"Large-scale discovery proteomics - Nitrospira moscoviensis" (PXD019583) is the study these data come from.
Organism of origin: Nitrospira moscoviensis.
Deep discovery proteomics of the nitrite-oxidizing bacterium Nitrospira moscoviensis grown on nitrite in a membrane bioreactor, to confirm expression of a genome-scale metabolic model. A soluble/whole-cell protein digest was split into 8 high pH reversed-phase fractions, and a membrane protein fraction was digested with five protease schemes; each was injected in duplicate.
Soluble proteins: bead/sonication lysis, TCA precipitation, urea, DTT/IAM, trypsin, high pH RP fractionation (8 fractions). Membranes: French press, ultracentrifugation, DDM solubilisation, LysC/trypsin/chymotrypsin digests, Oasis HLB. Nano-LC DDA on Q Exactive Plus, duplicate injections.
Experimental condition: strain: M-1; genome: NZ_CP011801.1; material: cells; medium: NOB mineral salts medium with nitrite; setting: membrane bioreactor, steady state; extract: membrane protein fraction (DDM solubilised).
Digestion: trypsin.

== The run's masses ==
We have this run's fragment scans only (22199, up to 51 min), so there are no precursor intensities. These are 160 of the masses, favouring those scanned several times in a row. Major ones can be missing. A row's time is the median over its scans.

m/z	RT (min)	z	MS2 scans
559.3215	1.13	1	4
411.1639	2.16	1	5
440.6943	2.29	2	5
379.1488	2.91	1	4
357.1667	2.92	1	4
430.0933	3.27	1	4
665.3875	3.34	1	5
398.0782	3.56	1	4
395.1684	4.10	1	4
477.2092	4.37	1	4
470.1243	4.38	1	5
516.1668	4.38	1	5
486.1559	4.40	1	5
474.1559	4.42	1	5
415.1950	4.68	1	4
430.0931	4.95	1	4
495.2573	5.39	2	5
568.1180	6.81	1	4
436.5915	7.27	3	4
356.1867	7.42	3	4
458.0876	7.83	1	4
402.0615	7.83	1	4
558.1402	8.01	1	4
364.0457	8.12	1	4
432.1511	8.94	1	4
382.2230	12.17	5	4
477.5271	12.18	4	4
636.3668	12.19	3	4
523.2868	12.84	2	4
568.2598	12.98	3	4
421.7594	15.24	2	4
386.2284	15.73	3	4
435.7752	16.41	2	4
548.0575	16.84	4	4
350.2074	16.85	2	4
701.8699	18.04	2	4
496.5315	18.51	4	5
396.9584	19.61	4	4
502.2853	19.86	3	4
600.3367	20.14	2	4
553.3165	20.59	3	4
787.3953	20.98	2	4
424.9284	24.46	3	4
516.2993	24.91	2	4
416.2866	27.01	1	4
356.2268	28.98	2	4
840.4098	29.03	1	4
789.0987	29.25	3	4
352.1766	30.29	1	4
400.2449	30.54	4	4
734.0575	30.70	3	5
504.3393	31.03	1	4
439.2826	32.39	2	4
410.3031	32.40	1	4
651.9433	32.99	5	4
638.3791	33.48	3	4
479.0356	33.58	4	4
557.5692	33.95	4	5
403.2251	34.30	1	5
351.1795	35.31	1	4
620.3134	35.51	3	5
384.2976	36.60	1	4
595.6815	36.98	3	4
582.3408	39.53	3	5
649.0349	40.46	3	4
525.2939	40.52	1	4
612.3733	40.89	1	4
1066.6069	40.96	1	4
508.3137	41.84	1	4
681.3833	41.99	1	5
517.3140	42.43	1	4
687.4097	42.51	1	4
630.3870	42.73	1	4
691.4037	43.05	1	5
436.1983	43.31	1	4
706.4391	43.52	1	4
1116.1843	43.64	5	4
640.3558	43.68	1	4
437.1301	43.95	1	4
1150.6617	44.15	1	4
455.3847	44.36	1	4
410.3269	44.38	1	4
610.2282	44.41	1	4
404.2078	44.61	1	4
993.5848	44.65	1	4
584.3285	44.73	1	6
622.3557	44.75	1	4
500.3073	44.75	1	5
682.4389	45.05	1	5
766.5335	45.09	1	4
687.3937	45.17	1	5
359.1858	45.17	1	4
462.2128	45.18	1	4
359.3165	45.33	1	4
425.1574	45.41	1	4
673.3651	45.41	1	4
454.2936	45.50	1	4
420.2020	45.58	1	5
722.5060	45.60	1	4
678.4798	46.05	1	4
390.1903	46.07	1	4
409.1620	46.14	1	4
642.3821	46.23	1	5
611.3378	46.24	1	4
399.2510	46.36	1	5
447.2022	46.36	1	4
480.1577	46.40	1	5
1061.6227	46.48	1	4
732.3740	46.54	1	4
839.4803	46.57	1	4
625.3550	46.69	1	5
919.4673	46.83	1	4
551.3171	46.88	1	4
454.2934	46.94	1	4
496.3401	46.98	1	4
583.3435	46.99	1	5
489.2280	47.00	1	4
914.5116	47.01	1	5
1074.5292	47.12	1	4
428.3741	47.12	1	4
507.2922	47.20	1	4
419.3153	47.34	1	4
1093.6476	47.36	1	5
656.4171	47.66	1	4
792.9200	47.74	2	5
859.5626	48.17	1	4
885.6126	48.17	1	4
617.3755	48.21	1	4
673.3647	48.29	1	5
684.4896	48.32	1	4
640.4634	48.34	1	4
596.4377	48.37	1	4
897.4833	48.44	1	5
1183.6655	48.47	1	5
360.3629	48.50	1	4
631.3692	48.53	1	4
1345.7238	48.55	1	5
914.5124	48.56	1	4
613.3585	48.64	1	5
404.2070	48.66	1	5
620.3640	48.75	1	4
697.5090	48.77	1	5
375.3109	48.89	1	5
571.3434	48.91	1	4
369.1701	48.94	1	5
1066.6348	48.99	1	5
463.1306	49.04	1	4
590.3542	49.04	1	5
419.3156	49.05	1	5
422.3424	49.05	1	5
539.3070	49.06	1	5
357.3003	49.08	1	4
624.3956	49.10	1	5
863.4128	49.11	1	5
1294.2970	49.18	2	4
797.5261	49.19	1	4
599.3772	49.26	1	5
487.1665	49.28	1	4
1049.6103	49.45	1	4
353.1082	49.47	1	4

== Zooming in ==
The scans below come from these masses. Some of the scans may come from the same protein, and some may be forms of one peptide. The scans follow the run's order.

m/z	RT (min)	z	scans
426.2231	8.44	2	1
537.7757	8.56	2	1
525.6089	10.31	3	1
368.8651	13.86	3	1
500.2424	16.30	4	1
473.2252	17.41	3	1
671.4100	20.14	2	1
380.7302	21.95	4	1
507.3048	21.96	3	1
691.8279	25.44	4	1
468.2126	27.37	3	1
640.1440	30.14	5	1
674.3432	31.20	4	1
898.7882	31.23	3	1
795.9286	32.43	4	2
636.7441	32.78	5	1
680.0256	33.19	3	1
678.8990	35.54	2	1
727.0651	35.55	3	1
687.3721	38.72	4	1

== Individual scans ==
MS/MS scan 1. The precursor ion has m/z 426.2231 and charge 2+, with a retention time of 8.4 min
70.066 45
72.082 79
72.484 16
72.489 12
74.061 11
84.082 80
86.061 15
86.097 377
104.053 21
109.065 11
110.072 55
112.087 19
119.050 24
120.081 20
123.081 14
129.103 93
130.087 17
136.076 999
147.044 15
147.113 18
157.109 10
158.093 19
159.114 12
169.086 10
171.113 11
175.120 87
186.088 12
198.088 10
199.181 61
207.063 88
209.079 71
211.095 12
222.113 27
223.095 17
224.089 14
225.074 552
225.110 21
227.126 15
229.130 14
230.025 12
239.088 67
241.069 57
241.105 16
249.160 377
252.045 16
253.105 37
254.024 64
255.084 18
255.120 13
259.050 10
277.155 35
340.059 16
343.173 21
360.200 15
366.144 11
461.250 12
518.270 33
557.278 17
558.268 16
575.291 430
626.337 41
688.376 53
Ion assignments:
| m/z | ion |
|---|---|
| 136.08 | Y immonium |
| 575.29 | y6+ |
| 86.10 | L/I immonium |
| 249.16 | a2+ |
| 175.12 | y1+ |
| 688.38 | y7+ |
| 277.16 | b2+ |
| 518.27 | y5+ |
| 343.17 | y3-NH3+ |
| 112.09 | R-NH3 immonium |
| 158.09 | y1-NH3+ |
| 557.28 | y6-H2O+ |
| 558.27 | y6-NH3+ |
| 360.20 | y3+ |
| 229.13 | y2-NH3+ |
| 461.25 | y4+ |
| 186.09 | int(NA) |
| 171.11 | int(LG) |
| 74.06 | T immonium |
| 157.11 | y1-H2O+ |
Proposed peptide: YLGGTNAR - 99%
From: Enolase (eno, A0A0K2GFS9)

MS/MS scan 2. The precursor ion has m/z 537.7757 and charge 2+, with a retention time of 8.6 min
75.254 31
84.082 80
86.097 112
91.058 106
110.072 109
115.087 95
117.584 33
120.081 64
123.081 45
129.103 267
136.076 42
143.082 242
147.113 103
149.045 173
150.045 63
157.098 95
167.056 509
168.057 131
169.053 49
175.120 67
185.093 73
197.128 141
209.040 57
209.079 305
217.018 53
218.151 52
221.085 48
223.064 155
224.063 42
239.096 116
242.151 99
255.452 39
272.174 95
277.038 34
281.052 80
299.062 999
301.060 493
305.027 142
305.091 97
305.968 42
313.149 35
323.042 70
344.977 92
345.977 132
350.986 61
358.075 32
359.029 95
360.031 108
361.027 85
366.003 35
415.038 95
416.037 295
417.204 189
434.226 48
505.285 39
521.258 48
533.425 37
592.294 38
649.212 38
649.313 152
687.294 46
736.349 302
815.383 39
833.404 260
Ion assignments:
| m/z | ion |
|---|---|
| 736.35 | y8+ |
| 129.10 | y1-H2O+ |
| 833.40 | y9+ |
| 143.08 | b2+ |
| 417.20 | y9++ |
| 649.31 | y7+ |
| 147.11 | y1+ |
| 242.15 | b3+ |
| 115.09 | a2+ |
| 84.08 | K-NH3 immonium |
| 521.26 | y5+ |
| 434.23 | y4+ |
| 815.38 | y9-H2O+ |
| 592.29 | y6+ |
| 313.15 | int(PSGA) |
Proposed peptide: AAVPSGASTGEK - 99%
From: Enolase (eno, A0A0K2GFS9)

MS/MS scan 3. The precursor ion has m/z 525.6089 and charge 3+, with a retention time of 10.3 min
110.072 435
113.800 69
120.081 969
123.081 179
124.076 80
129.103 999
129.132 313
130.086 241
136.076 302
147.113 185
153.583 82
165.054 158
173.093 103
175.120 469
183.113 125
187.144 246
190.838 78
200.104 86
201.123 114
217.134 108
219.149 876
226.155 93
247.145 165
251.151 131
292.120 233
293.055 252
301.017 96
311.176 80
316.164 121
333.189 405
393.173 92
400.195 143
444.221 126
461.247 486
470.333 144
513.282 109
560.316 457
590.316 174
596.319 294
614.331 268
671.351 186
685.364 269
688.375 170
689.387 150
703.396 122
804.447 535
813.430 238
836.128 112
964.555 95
Ion assignments: no ion series assigned
Proposed peptide: unidentified

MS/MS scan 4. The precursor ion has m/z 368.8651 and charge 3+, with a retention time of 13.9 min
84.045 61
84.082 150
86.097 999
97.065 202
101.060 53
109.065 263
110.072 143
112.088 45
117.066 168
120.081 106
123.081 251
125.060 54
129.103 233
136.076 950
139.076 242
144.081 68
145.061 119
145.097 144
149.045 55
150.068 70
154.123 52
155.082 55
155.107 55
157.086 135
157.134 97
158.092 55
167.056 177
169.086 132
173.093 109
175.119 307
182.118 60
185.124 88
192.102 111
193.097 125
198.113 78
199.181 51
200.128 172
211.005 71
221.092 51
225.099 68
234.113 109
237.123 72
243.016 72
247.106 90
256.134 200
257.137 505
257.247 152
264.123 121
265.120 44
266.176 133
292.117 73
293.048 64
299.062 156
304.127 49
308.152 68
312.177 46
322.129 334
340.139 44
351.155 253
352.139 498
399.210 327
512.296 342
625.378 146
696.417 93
Ion assignments:
| m/z | ion |
|---|---|
| 86.10 | L/I immonium |
| 136.08 | Y immonium |
| 512.30 | y4+ |
| 399.21 | y3+ |
| 175.12 | y1+ |
| 117.07 | a2+ |
| 625.38 | y5+ |
| 110.07 | H immonium |
| 145.06 | b2+ |
| 696.42 | y6+ |
| 158.09 | y1-NH3+ |
| 312.18 | y2+ |
| 112.09 | R-NH3 immonium |
Proposed peptide: SGYTAIISHR - 99%
From: Enolase (eno, A0A0K2GFS9)

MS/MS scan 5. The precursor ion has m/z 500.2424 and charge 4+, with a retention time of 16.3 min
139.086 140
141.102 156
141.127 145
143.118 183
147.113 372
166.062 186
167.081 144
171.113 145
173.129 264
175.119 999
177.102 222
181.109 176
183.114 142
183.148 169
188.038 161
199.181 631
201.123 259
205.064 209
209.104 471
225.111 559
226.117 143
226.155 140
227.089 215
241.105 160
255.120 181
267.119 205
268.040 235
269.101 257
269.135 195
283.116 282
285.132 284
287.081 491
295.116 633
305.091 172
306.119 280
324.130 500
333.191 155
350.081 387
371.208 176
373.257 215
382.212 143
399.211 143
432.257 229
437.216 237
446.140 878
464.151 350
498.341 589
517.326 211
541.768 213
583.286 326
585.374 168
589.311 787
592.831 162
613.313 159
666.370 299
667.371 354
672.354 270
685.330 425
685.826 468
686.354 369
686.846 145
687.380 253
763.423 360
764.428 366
Ion assignments:
| m/z | ion |
|---|---|
| 175.12 | y1+ |
| 324.13 | b3+ |
| 209.10 | b2+ |
| 306.12 | b3-H2O+ |
| 437.22 | b4+ |
| 432.26 | y4+ |
| 541.77 | y9++ |
| 181.11 | a2+ |
| 333.19 | y3+ |
Proposed peptide: HADLKGFM[+15.9949]YSREDVTGR - 90%
From: Proteasome subunit alpha (prcA, A0A0K2GH61)

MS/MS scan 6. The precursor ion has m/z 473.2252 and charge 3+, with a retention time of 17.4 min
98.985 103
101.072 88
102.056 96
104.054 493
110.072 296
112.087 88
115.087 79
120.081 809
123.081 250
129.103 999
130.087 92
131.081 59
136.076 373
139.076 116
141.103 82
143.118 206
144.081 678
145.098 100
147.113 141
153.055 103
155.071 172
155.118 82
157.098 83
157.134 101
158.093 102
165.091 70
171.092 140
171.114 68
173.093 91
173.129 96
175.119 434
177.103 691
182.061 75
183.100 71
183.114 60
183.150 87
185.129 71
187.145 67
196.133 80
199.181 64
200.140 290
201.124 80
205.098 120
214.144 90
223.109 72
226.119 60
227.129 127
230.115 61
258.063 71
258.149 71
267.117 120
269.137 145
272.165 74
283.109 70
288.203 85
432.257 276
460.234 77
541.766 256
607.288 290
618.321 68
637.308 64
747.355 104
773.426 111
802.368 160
Against scan 5, the neutral mass is about 580.29 Da lighter. Recurring here: that scan's y1+, y4+ and y9++.
Ion assignments:
| m/z | ion |
|---|---|
| 120.08 | F immonium |
| 177.10 | a2+ |
| 104.05 | M immonium |
| 175.12 | y1+ |
| 136.08 | Y immonium |
| 607.29 | y10++ |
| 432.26 | y4+ |
| 541.77 | y9++ |
| 205.10 | b2+ |
| 158.09 | y1-NH3+ |
| 102.06 | E immonium |
| 112.09 | R-NH3 immonium |
| 460.23 | y8++ |
Proposed peptide: GFMYSREDVTGR - 90%
From: Proteasome subunit alpha (prcA, A0A0K2GH61)

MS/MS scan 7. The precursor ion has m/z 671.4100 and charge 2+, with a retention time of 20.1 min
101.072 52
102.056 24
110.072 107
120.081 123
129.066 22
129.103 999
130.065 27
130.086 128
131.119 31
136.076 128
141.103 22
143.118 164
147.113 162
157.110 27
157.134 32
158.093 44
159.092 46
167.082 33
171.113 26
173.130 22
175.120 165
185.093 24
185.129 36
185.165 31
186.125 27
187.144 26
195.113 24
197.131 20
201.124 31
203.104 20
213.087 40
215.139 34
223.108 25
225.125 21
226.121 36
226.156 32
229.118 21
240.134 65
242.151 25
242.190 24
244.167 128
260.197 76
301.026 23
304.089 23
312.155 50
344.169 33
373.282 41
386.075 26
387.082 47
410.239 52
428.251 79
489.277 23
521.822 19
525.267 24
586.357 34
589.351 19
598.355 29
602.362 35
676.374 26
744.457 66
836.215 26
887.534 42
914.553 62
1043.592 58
Ion assignments:
| m/z | ion |
|---|---|
| 129.10 | y1-H2O+ |
| 143.12 | a2+ |
| 147.11 | y1+ |
| 130.09 | y1-NH3+ |
| 428.25 | b4+ |
| 260.20 | y2+ |
| 744.46 | y7+ |
| 410.24 | b4-H2O+ |
| 373.28 | y3+ |
| 586.36 | y11++ |
| 598.36 | b6+ |
| 171.11 | b2+ |
| 102.06 | E immonium |
| 589.35 | b12-H2O++ |
Proposed peptide: GIKEGIGNSILIK - 99%
From: Enolase (eno, A0A0K2GFS9)

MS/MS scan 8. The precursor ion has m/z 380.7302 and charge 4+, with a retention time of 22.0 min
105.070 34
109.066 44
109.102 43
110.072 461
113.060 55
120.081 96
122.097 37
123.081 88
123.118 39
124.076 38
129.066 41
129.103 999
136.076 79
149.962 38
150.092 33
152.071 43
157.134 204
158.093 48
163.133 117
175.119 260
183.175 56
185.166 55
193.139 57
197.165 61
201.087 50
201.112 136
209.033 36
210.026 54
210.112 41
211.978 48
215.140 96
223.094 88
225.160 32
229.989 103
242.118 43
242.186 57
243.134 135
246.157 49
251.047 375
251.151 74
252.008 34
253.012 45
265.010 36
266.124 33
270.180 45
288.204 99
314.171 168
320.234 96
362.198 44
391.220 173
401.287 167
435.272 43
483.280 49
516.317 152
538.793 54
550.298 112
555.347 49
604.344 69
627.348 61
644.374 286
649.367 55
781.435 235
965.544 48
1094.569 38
Ion assignments:
| m/z | ion |
|---|---|
| 110.07 | H immonium |
| 644.37 | y5+ |
| 175.12 | y1+ |
| 781.44 | y6+ |
| 157.13 | a2+ |
| 391.22 | y6++ |
| 314.17 | int(LEA) |
| 401.29 | y3+ |
| 516.32 | y4+ |
| 288.20 | y2+ |
| 604.34 | y10++ |
| 627.35 | y5-NH3+ |
| 538.79 | y9-H2O++ |
| 483.28 | y8++ |
| 555.35 | b5+ |
| 158.09 | y1-NH3+ |
Proposed peptide: ALKLEAIHQDLLR - 99%
From: RCK C-terminal domain-containing protein (NITMOv2_2059, A0A0K2GBZ5)

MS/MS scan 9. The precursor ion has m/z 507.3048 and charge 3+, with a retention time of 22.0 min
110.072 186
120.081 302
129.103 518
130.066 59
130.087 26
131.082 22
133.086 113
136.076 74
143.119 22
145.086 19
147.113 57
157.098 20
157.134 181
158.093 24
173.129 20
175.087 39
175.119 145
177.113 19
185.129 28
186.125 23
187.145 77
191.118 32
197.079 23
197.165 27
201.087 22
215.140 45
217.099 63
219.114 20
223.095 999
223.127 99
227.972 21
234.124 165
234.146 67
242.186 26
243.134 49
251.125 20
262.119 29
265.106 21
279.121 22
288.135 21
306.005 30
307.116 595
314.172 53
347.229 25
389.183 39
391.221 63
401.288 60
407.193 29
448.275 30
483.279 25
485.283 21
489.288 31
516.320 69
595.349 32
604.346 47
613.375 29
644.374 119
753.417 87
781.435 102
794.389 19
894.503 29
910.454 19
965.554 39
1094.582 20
The same neutral mass as scan 8, in a different charge state and at about the same time. Shared peaks include that scan's y1+, y3+, y4+, y5+, y6+, y6++, y8++ and y10++.
Ion assignments:
| m/z | ion |
|---|---|
| 110.07 | H immonium |
| 157.13 | a2+ |
| 175.12 | y1+ |
| 644.37 | y5+ |
| 781.44 | y6+ |
| 516.32 | y4+ |
| 391.22 | y6++ |
| 401.29 | y3+ |
| 314.17 | int(LEA) |
| 604.35 | y10++ |
| 965.55 | y8+ |
| 185.13 | b2+ |
| 483.28 | y8++ |
| 158.09 | y1-NH3+ |
Proposed peptide: ALKLEAIHQDLLR - 99%
From: RCK C-terminal domain-containing protein (NITMOv2_2059, A0A0K2GBZ5)

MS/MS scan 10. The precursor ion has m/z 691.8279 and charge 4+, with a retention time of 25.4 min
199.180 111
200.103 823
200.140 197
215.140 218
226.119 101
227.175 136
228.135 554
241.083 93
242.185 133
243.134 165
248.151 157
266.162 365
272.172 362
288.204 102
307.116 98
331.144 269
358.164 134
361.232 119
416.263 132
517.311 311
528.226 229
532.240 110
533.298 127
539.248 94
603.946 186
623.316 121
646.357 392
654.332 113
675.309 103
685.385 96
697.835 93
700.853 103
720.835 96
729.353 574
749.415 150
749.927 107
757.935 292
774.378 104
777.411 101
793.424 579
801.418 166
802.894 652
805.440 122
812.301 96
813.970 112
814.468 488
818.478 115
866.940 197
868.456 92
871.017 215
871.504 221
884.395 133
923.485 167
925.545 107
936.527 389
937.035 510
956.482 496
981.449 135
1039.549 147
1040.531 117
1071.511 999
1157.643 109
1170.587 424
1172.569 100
Ion assignments:
| m/z | ion |
|---|---|
| 1071.51 | y8+ |
| 793.42 | y6+ |
| 956.48 | y7+ |
| 1170.59 | y9+ |
| 646.36 | y5+ |
| 266.16 | b2+ |
| 517.31 | y4+ |
| 248.15 | b2-H2O+ |
| 358.16 | int(LED) |
| 884.40 | y14++ |
| 416.26 | y3+ |
| 623.32 | b5+ |
| 361.23 | b3-H2O+ |
| 654.33 | y10++ |
| 532.24 | b13+++ |
| 288.20 | y2+ |
Proposed peptide: HKLEDM[+15.9949]VKDSEEHVDYFETQLR - 99%
From: Bacterioferritin (bfrA, A0A0K2G9N6)

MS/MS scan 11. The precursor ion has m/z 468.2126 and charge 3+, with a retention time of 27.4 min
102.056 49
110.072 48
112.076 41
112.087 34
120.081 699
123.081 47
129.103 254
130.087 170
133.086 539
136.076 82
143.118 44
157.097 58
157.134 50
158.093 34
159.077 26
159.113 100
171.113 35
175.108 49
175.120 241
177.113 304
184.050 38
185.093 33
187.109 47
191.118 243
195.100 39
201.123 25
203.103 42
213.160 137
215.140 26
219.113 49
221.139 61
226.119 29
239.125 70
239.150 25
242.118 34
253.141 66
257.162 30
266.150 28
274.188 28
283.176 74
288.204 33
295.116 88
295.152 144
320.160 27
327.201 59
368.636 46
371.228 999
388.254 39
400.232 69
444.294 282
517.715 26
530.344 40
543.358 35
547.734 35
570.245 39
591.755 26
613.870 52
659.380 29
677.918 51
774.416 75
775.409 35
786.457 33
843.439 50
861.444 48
Ion assignments: no ion series assigned
Proposed peptide: not identified

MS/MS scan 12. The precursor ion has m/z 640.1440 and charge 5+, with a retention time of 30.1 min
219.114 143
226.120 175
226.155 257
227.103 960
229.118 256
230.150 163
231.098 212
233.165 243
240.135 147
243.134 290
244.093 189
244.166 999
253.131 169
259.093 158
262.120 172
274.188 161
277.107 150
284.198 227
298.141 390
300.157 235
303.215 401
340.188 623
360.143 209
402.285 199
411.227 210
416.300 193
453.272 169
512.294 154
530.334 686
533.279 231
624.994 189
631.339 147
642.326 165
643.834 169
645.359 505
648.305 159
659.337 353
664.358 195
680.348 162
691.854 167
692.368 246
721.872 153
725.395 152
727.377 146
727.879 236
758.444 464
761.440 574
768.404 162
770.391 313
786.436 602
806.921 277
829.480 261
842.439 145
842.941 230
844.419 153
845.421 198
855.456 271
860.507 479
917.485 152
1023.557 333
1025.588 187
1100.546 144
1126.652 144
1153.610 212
Ion assignments:
| m/z | ion |
|---|---|
| 244.17 | y2+ |
| 530.33 | y5+ |
| 340.19 | int(PEL) |
| 645.36 | y6+ |
| 758.44 | y7+ |
| 298.14 | int(APE) |
| 806.92 | y15++ |
| 829.48 | y8+ |
| 226.16 | y2-H2O+ |
| 300.16 | int(ALD) |
| 842.94 | y16++ M+1 |
| 284.20 | b3+ |
| 411.23 | int(IAPE) |
| 664.36 | y12++ |
| 453.27 | int(PELL) |
| 721.87 | y13++ |
| 842.44 | y16++ |
| 1126.65 | y11-CH4SO+ |
Proposed peptide: VIAPELLGKEAFDQAAVDHTM[+15.9949]IALDGTKPK with an M+2 precursor - 85%; else something else - 15%
From: Enolase (eno, A0A0K2GFS9)

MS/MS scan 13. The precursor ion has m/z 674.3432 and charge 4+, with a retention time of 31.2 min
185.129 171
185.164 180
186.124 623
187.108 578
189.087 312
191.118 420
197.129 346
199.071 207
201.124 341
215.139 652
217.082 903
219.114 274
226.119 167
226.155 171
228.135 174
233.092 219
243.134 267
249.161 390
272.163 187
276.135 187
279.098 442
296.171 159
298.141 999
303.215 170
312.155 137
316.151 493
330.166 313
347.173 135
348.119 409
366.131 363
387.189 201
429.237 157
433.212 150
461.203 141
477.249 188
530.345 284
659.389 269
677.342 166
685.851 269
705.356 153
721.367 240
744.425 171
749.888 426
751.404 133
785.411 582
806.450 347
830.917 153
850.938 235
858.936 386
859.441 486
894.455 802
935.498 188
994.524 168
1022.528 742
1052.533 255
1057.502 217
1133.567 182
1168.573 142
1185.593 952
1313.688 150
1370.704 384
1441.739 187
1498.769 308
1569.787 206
Ion assignments:
| m/z | ion |
|---|---|
| 298.14 | b3-H2O+ |
| 1185.59 | y9+ |
| 217.08 | int(SE) |
| 894.46 | y16++ |
| 1022.53 | y8+ |
| 215.14 | int(EI-CO) |
| 186.12 | int(GK) |
| 785.41 | y14++ |
| 187.11 | b2+ |
| 316.15 | b3+ |
| 859.44 | y15++ M+1 |
| 279.10 | int(YD) |
| 749.89 | y13++ |
| 191.12 | int(AF-CO) |
| 348.12 | int(YDS-H2O) |
| 858.94 | y15++ |
| 1370.70 | y11+ |
| 366.13 | int(YDS) |
| 806.45 | y6+ |
| 201.12 | int(SI) |
| 330.17 | int(SEI) |
| 189.09 | int(SE-CO) |
| 1498.77 | y13+ |
| 530.35 | y4+ |
| 219.11 | int(AF) |
| 659.39 | y5+ |
| 685.85 | y11++ |
| 243.13 | int(EI) |
| 721.37 | y12++ |
| 199.07 | int(SE-H2O) |
| 1569.79 | y14+ |
| 387.19 | int(DSIA) |
| 935.50 | y7+ |
| 276.14 | int(FAG) |
| 272.16 | int(SIA) |
| 1441.74 | y12+ |
| 1133.57 | y20++ |
| 228.14 | int(NL) |
| 185.13 | int(IA) |
| 303.22 | y2+ |
| 994.52 | y18++ |
| 677.34 | y11-NH3++ |
| 429.24 | b4+ |
| 1313.69 | y10+ |
| 1168.57 | y9-NH3+ |
| 312.16 | int(SEI-H2O) |
| 347.17 | int(AFAG) |
Proposed peptide: VSEIYDSIAFAGAGKYSEFENLRK - 99%
From: Proteasome subunit alpha (prcA, A0A0K2GH61)

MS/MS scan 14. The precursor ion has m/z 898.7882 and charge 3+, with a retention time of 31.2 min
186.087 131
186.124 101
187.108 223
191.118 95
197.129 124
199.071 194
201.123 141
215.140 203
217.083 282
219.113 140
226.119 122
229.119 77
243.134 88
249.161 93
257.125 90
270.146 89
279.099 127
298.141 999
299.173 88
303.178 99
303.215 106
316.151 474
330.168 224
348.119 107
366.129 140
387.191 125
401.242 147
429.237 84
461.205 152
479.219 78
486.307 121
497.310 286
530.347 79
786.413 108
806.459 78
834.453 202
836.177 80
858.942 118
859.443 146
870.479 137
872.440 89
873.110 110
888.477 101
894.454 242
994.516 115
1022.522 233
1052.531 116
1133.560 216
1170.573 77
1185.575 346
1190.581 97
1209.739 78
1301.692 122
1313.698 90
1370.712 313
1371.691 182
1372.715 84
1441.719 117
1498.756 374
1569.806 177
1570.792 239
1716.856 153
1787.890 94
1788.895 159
Same neutral mass as scan 13, in a different charge state and at about the same time. Recurring here: scan 13's y11+, y12+, y13+, y14+, y15++, y16++, y18++ and y20++.
Ion assignments:
| m/z | ion |
|---|---|
| 298.14 | b3-H2O+ |
| 316.15 | b3+ |
| 1498.76 | y13+ |
| 1185.58 | y9+ |
| 1370.71 | y11+ |
| 217.08 | int(SE) |
| 894.45 | y16++ |
| 1022.52 | y8+ |
| 330.17 | int(SEI) |
| 187.11 | b2+ |
| 1133.56 | y20++ |
| 215.14 | int(EI-CO) |
| 199.07 | int(SE-H2O) |
| 1569.81 | y14+ |
| 1788.90 | y16+ M+1 |
| 1716.86 | y15+ |
| 401.24 | a4+ |
| 859.44 | y15++ M+1 |
| 201.12 | int(SI) |
| 219.11 | int(AF) |
| 366.13 | int(YDS) |
| 186.09 | int(GAG) |
| 279.10 | int(YD) |
| 387.19 | int(DSIA) |
| 858.94 | y15++ |
| 1441.72 | y12+ |
| 994.52 | y18++ |
| 348.12 | int(YDS-H2O) |
| 303.22 | y2+ |
| 186.12 | int(GK) |
| 191.12 | int(AF-CO) |
| 1787.89 | y16+ |
| 1313.70 | y10+ |
| 257.13 | int(AGAG) |
| 243.13 | int(EI) |
| 429.24 | b4+ |
| 530.35 | y4+ |
| 806.46 | y6+ |
Proposed peptide: VSEIYDSIAFAGAGKYSEFENLRK - 99%
From: Proteasome subunit alpha (prcA, A0A0K2GH61)

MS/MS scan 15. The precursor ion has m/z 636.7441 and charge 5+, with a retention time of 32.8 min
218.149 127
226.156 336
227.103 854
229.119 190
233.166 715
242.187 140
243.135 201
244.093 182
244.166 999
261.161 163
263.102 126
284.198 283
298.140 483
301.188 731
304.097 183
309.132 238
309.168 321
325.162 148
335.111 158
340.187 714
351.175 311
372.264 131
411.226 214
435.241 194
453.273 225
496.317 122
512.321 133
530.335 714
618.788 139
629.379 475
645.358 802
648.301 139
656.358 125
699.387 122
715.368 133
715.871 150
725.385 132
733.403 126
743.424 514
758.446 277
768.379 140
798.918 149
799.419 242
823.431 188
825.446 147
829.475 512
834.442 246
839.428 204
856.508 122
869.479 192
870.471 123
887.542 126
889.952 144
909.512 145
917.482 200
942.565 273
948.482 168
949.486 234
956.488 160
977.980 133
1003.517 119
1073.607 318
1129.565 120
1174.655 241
Ion assignments:
| m/z | ion |
|---|---|
| 244.17 | y2+ |
| 645.36 | y6+ |
| 340.19 | int(PEL) |
| 530.34 | y5+ |
| 829.48 | y8+ |
| 298.14 | int(APE) |
| 226.16 | y2-H2O+ |
| 1073.61 | y10+ |
| 284.20 | b3+ |
| 758.45 | y7+ |
| 942.57 | y9+ |
| 834.44 | y16++ |
| 799.42 | y15++ M+1 |
| 1174.66 | y11+ |
| 453.27 | int(PELL) |
| 411.23 | int(IAPE) |
| 798.92 | y15++ |
| 825.45 | y16-H2O++ |
| 889.95 | y17-NH3++ |
| 512.32 | y5-H2O+ |
| 372.26 | y3+ |
| 656.36 | y12++ |
| 1129.57 | y21++ |
Proposed peptide: VIAPELLGKEAFDQAAVDHTMIALDGTKPK with an M+1 precursor - 75%; else VIAPELLGKEAFDQ[+0.9840]AAVDHTMIALDGTKPK - 15%
The 1 Da shift has two readings: isotope or deamidation.
From: Enolase (eno, A0A0K2GFS9)

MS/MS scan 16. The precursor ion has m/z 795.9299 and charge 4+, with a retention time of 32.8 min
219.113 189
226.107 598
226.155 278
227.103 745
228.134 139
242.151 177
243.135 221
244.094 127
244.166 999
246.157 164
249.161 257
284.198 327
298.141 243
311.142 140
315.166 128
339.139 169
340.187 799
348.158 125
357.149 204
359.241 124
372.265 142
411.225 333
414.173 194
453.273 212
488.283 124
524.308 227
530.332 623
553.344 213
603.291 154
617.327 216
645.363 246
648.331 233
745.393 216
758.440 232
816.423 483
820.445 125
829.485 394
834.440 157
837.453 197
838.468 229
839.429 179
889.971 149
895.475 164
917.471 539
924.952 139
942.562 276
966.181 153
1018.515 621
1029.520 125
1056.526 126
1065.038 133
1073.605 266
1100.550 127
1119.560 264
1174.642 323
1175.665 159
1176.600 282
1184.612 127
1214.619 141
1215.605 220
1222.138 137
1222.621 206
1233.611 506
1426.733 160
Ion assignments:
| m/z | ion |
|---|---|
| 244.17 | y2+ |
| 340.19 | int(PEL) |
| 530.33 | y5+ |
| 829.49 | y8+ |
| 411.23 | int(IAPE) |
| 284.20 | b3+ |
| 1174.64 | y11+ |
| 226.16 | y2-H2O+ |
| 942.56 | y9+ |
| 1073.61 | y10+ |
| 645.36 | y6+ |
| 298.14 | int(APE) |
| 758.44 | y7+ |
| 453.27 | int(PELL) |
| 242.15 | int(AAV) |
| 1426.73 | y13+ |
| 834.44 | y16++ |
| 889.97 | y17-NH3++ |
| 372.27 | y3+ |
| 1222.14 | y23++ |
| 1065.04 | y20++ |
| 315.17 | int(GKE) |
| 1184.61 | y22-H2O++ |
| 1056.53 | y20-NH3++ |
| 348.16 | int(EAF) |
| 1029.52 | y19++ |
Proposed peptide: VIAPELLGKEAFDQAAVDHTMIALDGTKPK with an M+2 precursor - 98%
From: Enolase (eno, A0A0K2GFS9)

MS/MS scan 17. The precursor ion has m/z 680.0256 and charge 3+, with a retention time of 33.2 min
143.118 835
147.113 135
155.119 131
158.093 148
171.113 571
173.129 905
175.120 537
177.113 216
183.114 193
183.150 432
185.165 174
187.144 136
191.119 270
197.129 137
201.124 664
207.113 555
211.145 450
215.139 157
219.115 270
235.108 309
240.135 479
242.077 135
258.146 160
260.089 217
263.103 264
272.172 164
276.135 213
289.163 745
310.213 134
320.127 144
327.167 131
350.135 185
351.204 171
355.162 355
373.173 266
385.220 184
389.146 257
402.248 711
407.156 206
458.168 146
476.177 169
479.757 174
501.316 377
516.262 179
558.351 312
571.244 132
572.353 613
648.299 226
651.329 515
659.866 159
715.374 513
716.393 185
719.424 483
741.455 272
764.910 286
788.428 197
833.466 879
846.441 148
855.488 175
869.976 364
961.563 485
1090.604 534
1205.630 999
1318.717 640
Ion assignments:
| m/z | ion |
|---|---|
| 1205.63 | y11+ |
| 173.13 | a2+ |
| 833.47 | y8+ |
| 143.12 | int(AV-CO) |
| 289.16 | y3+ |
| 402.25 | y4+ |
| 201.12 | b2+ |
| 1318.72 | y12+ |
| 572.35 | y6+ |
| 171.11 | int(AV) |
| 207.11 | int(SF-CO) |
| 175.12 | y1+ |
| 1090.60 | y10+ |
| 651.33 | b12-H2O++ |
| 961.56 | y9+ |
| 719.42 | y7+ |
| 240.14 | int(EK-H2O) |
| 501.32 | y5+ |
| 355.16 | int(DEK-H2O) |
| 235.11 | int(SF) |
| 191.12 | int(FA-CO) |
| 219.12 | int(FA) |
| 373.17 | int(DEK) |
| 263.10 | int(FD) |
| 260.09 | int(DGS) |
| 407.16 | int(SFDG) |
| 788.43 | y15++ |
| 183.11 | b2-H2O+ |
| 350.14 | int(SFD) |
| 385.22 | y4-NH3+ |
| 258.15 | int(EK) |
| 659.87 | y12++ |
| 158.09 | y1-NH3+ |
| 320.13 | int(FDG) |
| 242.08 | int(DGS-H2O) |
Proposed peptide: ISFDGSIIDEKNFAVIGGR - 99%
From: Proteasome subunit alpha (prcA, A0A0K2GH61)

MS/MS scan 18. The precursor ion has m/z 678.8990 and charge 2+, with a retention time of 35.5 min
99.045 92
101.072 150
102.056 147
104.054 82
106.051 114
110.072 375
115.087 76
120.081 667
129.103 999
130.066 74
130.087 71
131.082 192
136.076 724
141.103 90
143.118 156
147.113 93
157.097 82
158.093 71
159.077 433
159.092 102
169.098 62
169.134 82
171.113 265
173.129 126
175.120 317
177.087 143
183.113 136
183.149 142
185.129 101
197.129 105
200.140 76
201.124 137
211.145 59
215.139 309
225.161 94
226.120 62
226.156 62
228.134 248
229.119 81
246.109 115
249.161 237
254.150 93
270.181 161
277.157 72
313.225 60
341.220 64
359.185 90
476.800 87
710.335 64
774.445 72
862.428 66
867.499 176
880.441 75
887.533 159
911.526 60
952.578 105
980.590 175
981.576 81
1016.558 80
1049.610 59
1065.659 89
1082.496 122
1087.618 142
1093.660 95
Ion assignments:
| m/z | ion |
|---|---|
| 159.08 | y2-H2O+ |
| 171.11 | b2+ |
| 228.13 | int(GVA) |
| 867.50 | b8+ |
| 980.59 | b9+ |
| 270.18 | b3+ |
| 887.53 | y8+ |
| 143.12 | a2+ |
| 101.07 | Q immonium |
| 102.06 | E immonium |
| 177.09 | y2+ |
| 1087.62 | y10+ |
| 246.11 | y3-H2O+ |
| 106.05 | y1+ |
| 1093.66 | b10+ |
| 1016.56 | y9+ |
| 774.45 | y7+ |
| 341.22 | b4+ |
| 313.23 | a4+ |
Proposed peptide: LGVAEIRQLLSAS - 99%
From: Proteasome subunit alpha (prcA, A0A0K2GH61)

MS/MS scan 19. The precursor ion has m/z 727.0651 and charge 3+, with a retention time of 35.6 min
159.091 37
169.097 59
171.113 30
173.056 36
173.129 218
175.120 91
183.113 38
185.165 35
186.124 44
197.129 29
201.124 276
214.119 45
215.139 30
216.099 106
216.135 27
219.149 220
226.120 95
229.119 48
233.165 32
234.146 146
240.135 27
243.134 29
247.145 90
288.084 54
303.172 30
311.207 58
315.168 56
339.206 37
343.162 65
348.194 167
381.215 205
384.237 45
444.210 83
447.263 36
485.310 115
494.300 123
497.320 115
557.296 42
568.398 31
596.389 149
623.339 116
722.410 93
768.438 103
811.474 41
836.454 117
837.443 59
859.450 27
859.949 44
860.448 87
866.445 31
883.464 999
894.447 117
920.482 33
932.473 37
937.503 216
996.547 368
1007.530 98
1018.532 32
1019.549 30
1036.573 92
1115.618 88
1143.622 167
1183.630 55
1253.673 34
Ion assignments:
| m/z | ion |
|---|---|
| 883.46 | b8+ |
| 996.55 | b9+ |
| 201.12 | int(VT) |
| 219.15 | int(FV-CO) |
| 173.13 | int(VT-CO) |
| 937.50 | y8+ |
| 381.22 | y3+ |
| 348.19 | int(FVT) |
| 1143.62 | b10+ |
| 596.39 | b5+ |
| 234.15 | y2+ |
| 494.30 | y4+ |
| 836.45 | y7+ |
| 623.34 | y5+ |
| 497.32 | b4+ |
| 216.10 | int(TN) |
| 768.44 | b7+ |
| 722.41 | y6+ |
| 1036.57 | y9+ |
| 247.15 | int(FV) |
| 1115.62 | a10+ |
| 444.21 | int(TNVE) |
| 343.16 | int(NVE) |
| 315.17 | int(VTN) |
| 1183.63 | y10+ |
| 288.08 | int(GDD) |
| 229.12 | int(DI) |
| 384.24 | b3+ |
| 214.12 | int(NV) |
| 186.12 | int(NV-CO) |
| 183.11 | int(VT-H2O) |
| 173.06 | int(GD) |
| 920.48 | y8-NH3+ |
| 568.40 | a5+ |
| 866.45 | b8-NH3+ |
| 1019.55 | y9-NH3+ |
| 303.17 | y5-H2O++ |
| 215.14 | int(EI-CO) |
| 243.13 | int(EI) |
| 216.14 | y2-H2O+ |
Proposed peptide: RVQLVGDDIFVTNVEIFSK - 99%
From: Enolase (eno, A0A0K2GFS9)

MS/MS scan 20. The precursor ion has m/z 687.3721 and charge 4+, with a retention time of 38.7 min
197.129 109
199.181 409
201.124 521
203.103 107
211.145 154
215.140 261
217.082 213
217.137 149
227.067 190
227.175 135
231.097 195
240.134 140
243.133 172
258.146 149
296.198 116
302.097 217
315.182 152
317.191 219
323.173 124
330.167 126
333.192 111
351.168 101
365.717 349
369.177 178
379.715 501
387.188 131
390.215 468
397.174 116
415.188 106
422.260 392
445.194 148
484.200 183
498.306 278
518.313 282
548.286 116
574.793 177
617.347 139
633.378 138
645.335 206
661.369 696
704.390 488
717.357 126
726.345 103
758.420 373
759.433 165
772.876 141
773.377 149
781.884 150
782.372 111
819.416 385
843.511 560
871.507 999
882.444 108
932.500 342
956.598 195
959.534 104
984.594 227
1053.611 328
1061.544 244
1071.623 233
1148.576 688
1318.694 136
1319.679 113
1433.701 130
Ion assignments:
| m/z | ion |
|---|---|
| 871.51 | b7+ |
| 661.37 | b5+ |
| 1148.58 | y9+ |
| 843.51 | a7+ |
| 201.12 | int(LS) |
| 379.72 | b6++ |
| 704.39 | y5+ |
| 390.22 | y3+ |
| 199.18 | a2+ |
| 819.42 | y6+ |
| 758.42 | b6+ |
| 932.50 | y7+ |
| 1053.61 | b9-H2O+ |
| 518.31 | y4+ |
| 498.31 | b4+ |
| 215.14 | int(IE-CO) |
| 1061.54 | y8+ |
| 1071.62 | b9+ |
| 984.59 | b8+ |
| 302.10 | int(EDG) |
| 217.08 | int(SE) |
| 956.60 | a8+ |
| 574.79 | y9++ |
| 243.13 | int(IE) |
| 211.15 | int(PI) |
| 315.18 | y2-H2O+ |
| 781.88 | y13++ |
| 258.15 | int(GLS) |
| 773.38 | y13-NH3++ |
| 445.19 | int(SIED) |
| 772.88 | y13-H2O++ |
| 240.13 | int(GLS-H2O) |
| 633.38 | a5+ |
| 1318.69 | y11+ |
| 227.18 | b2+ |
| 387.19 | int(GLSE) |
| 1433.70 | y12+ |
| 330.17 | int(SIE) |
| 717.36 | y12++ |
| 548.29 | int(LDRY) |
| 333.19 | y2+ |
Proposed peptide: LLDRYPILSIEDGLSELDWKGWK - 99%
From: Enolase (eno, A0A0K2GFS9)

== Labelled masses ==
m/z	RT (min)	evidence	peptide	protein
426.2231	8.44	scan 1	YLGGTNAR	eno
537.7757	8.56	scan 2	AAVPSGASTGEK	eno
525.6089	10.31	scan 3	unknown	-
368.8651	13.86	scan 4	SGYTAIISHR	eno
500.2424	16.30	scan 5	HADLKGFM[+15.9949]YSREDVTGR	prcA
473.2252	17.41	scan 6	GFMYSREDVTGR	prcA
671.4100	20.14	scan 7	GIKEGIGNSILIK	eno
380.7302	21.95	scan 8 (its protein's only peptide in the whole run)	ALKLEAIHQDLLR	RCK C-terminal domain-containing protein (A0A0K2GBZ5) (rests on one peptide)
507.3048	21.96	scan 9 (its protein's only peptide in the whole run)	ALKLEAIHQDLLR	RCK C-terminal domain-containing protein (A0A0K2GBZ5) (rests on one peptide)
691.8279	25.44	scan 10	HKLEDM[+15.9949]VKDSEEHVDYFETQLR	bfrA
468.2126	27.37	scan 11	unknown	-
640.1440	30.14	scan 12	VIAPELLGKEAFDQAAVDHTM[+15.9949]IALDGTKPK with an M+2 precursor	eno
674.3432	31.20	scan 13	VSEIYDSIAFAGAGKYSEFENLRK	prcA
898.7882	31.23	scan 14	VSEIYDSIAFAGAGKYSEFENLRK	prcA
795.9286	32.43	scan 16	VIAPELLGKEAFDQAAVDHTMIALDGTKPK with an M+2 precursor	eno
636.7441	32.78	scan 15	VIAPELLGKEAFDQAAVDHTMIALDGTKPK with an M+1 precursor (uncertain)	eno
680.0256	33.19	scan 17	ISFDGSIIDEKNFAVIGGR	prcA
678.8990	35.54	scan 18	LGVAEIRQLLSAS	prcA
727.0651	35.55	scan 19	RVQLVGDDIFVTNVEIFSK	eno
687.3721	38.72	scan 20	LLDRYPILSIEDGLSELDWKGWK	eno

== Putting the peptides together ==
- Scans 1, 2, 4, 7, 12, 15, 16, 19 and 20: 7 peptides of Enolase (eno, A0A0K2GFS9). These scans cover residues 35-46, 74-103, 133-140, 276-298, 307-338 and 358-367 of its 428 residues.
- Scans 5, 6, 13, 14, 17 and 18: 5 peptides of Proteasome subunit alpha (prcA, A0A0K2GH61). These scans cover residues 55-78, 83-99, 141-159 and 219-231 of its 231 residues.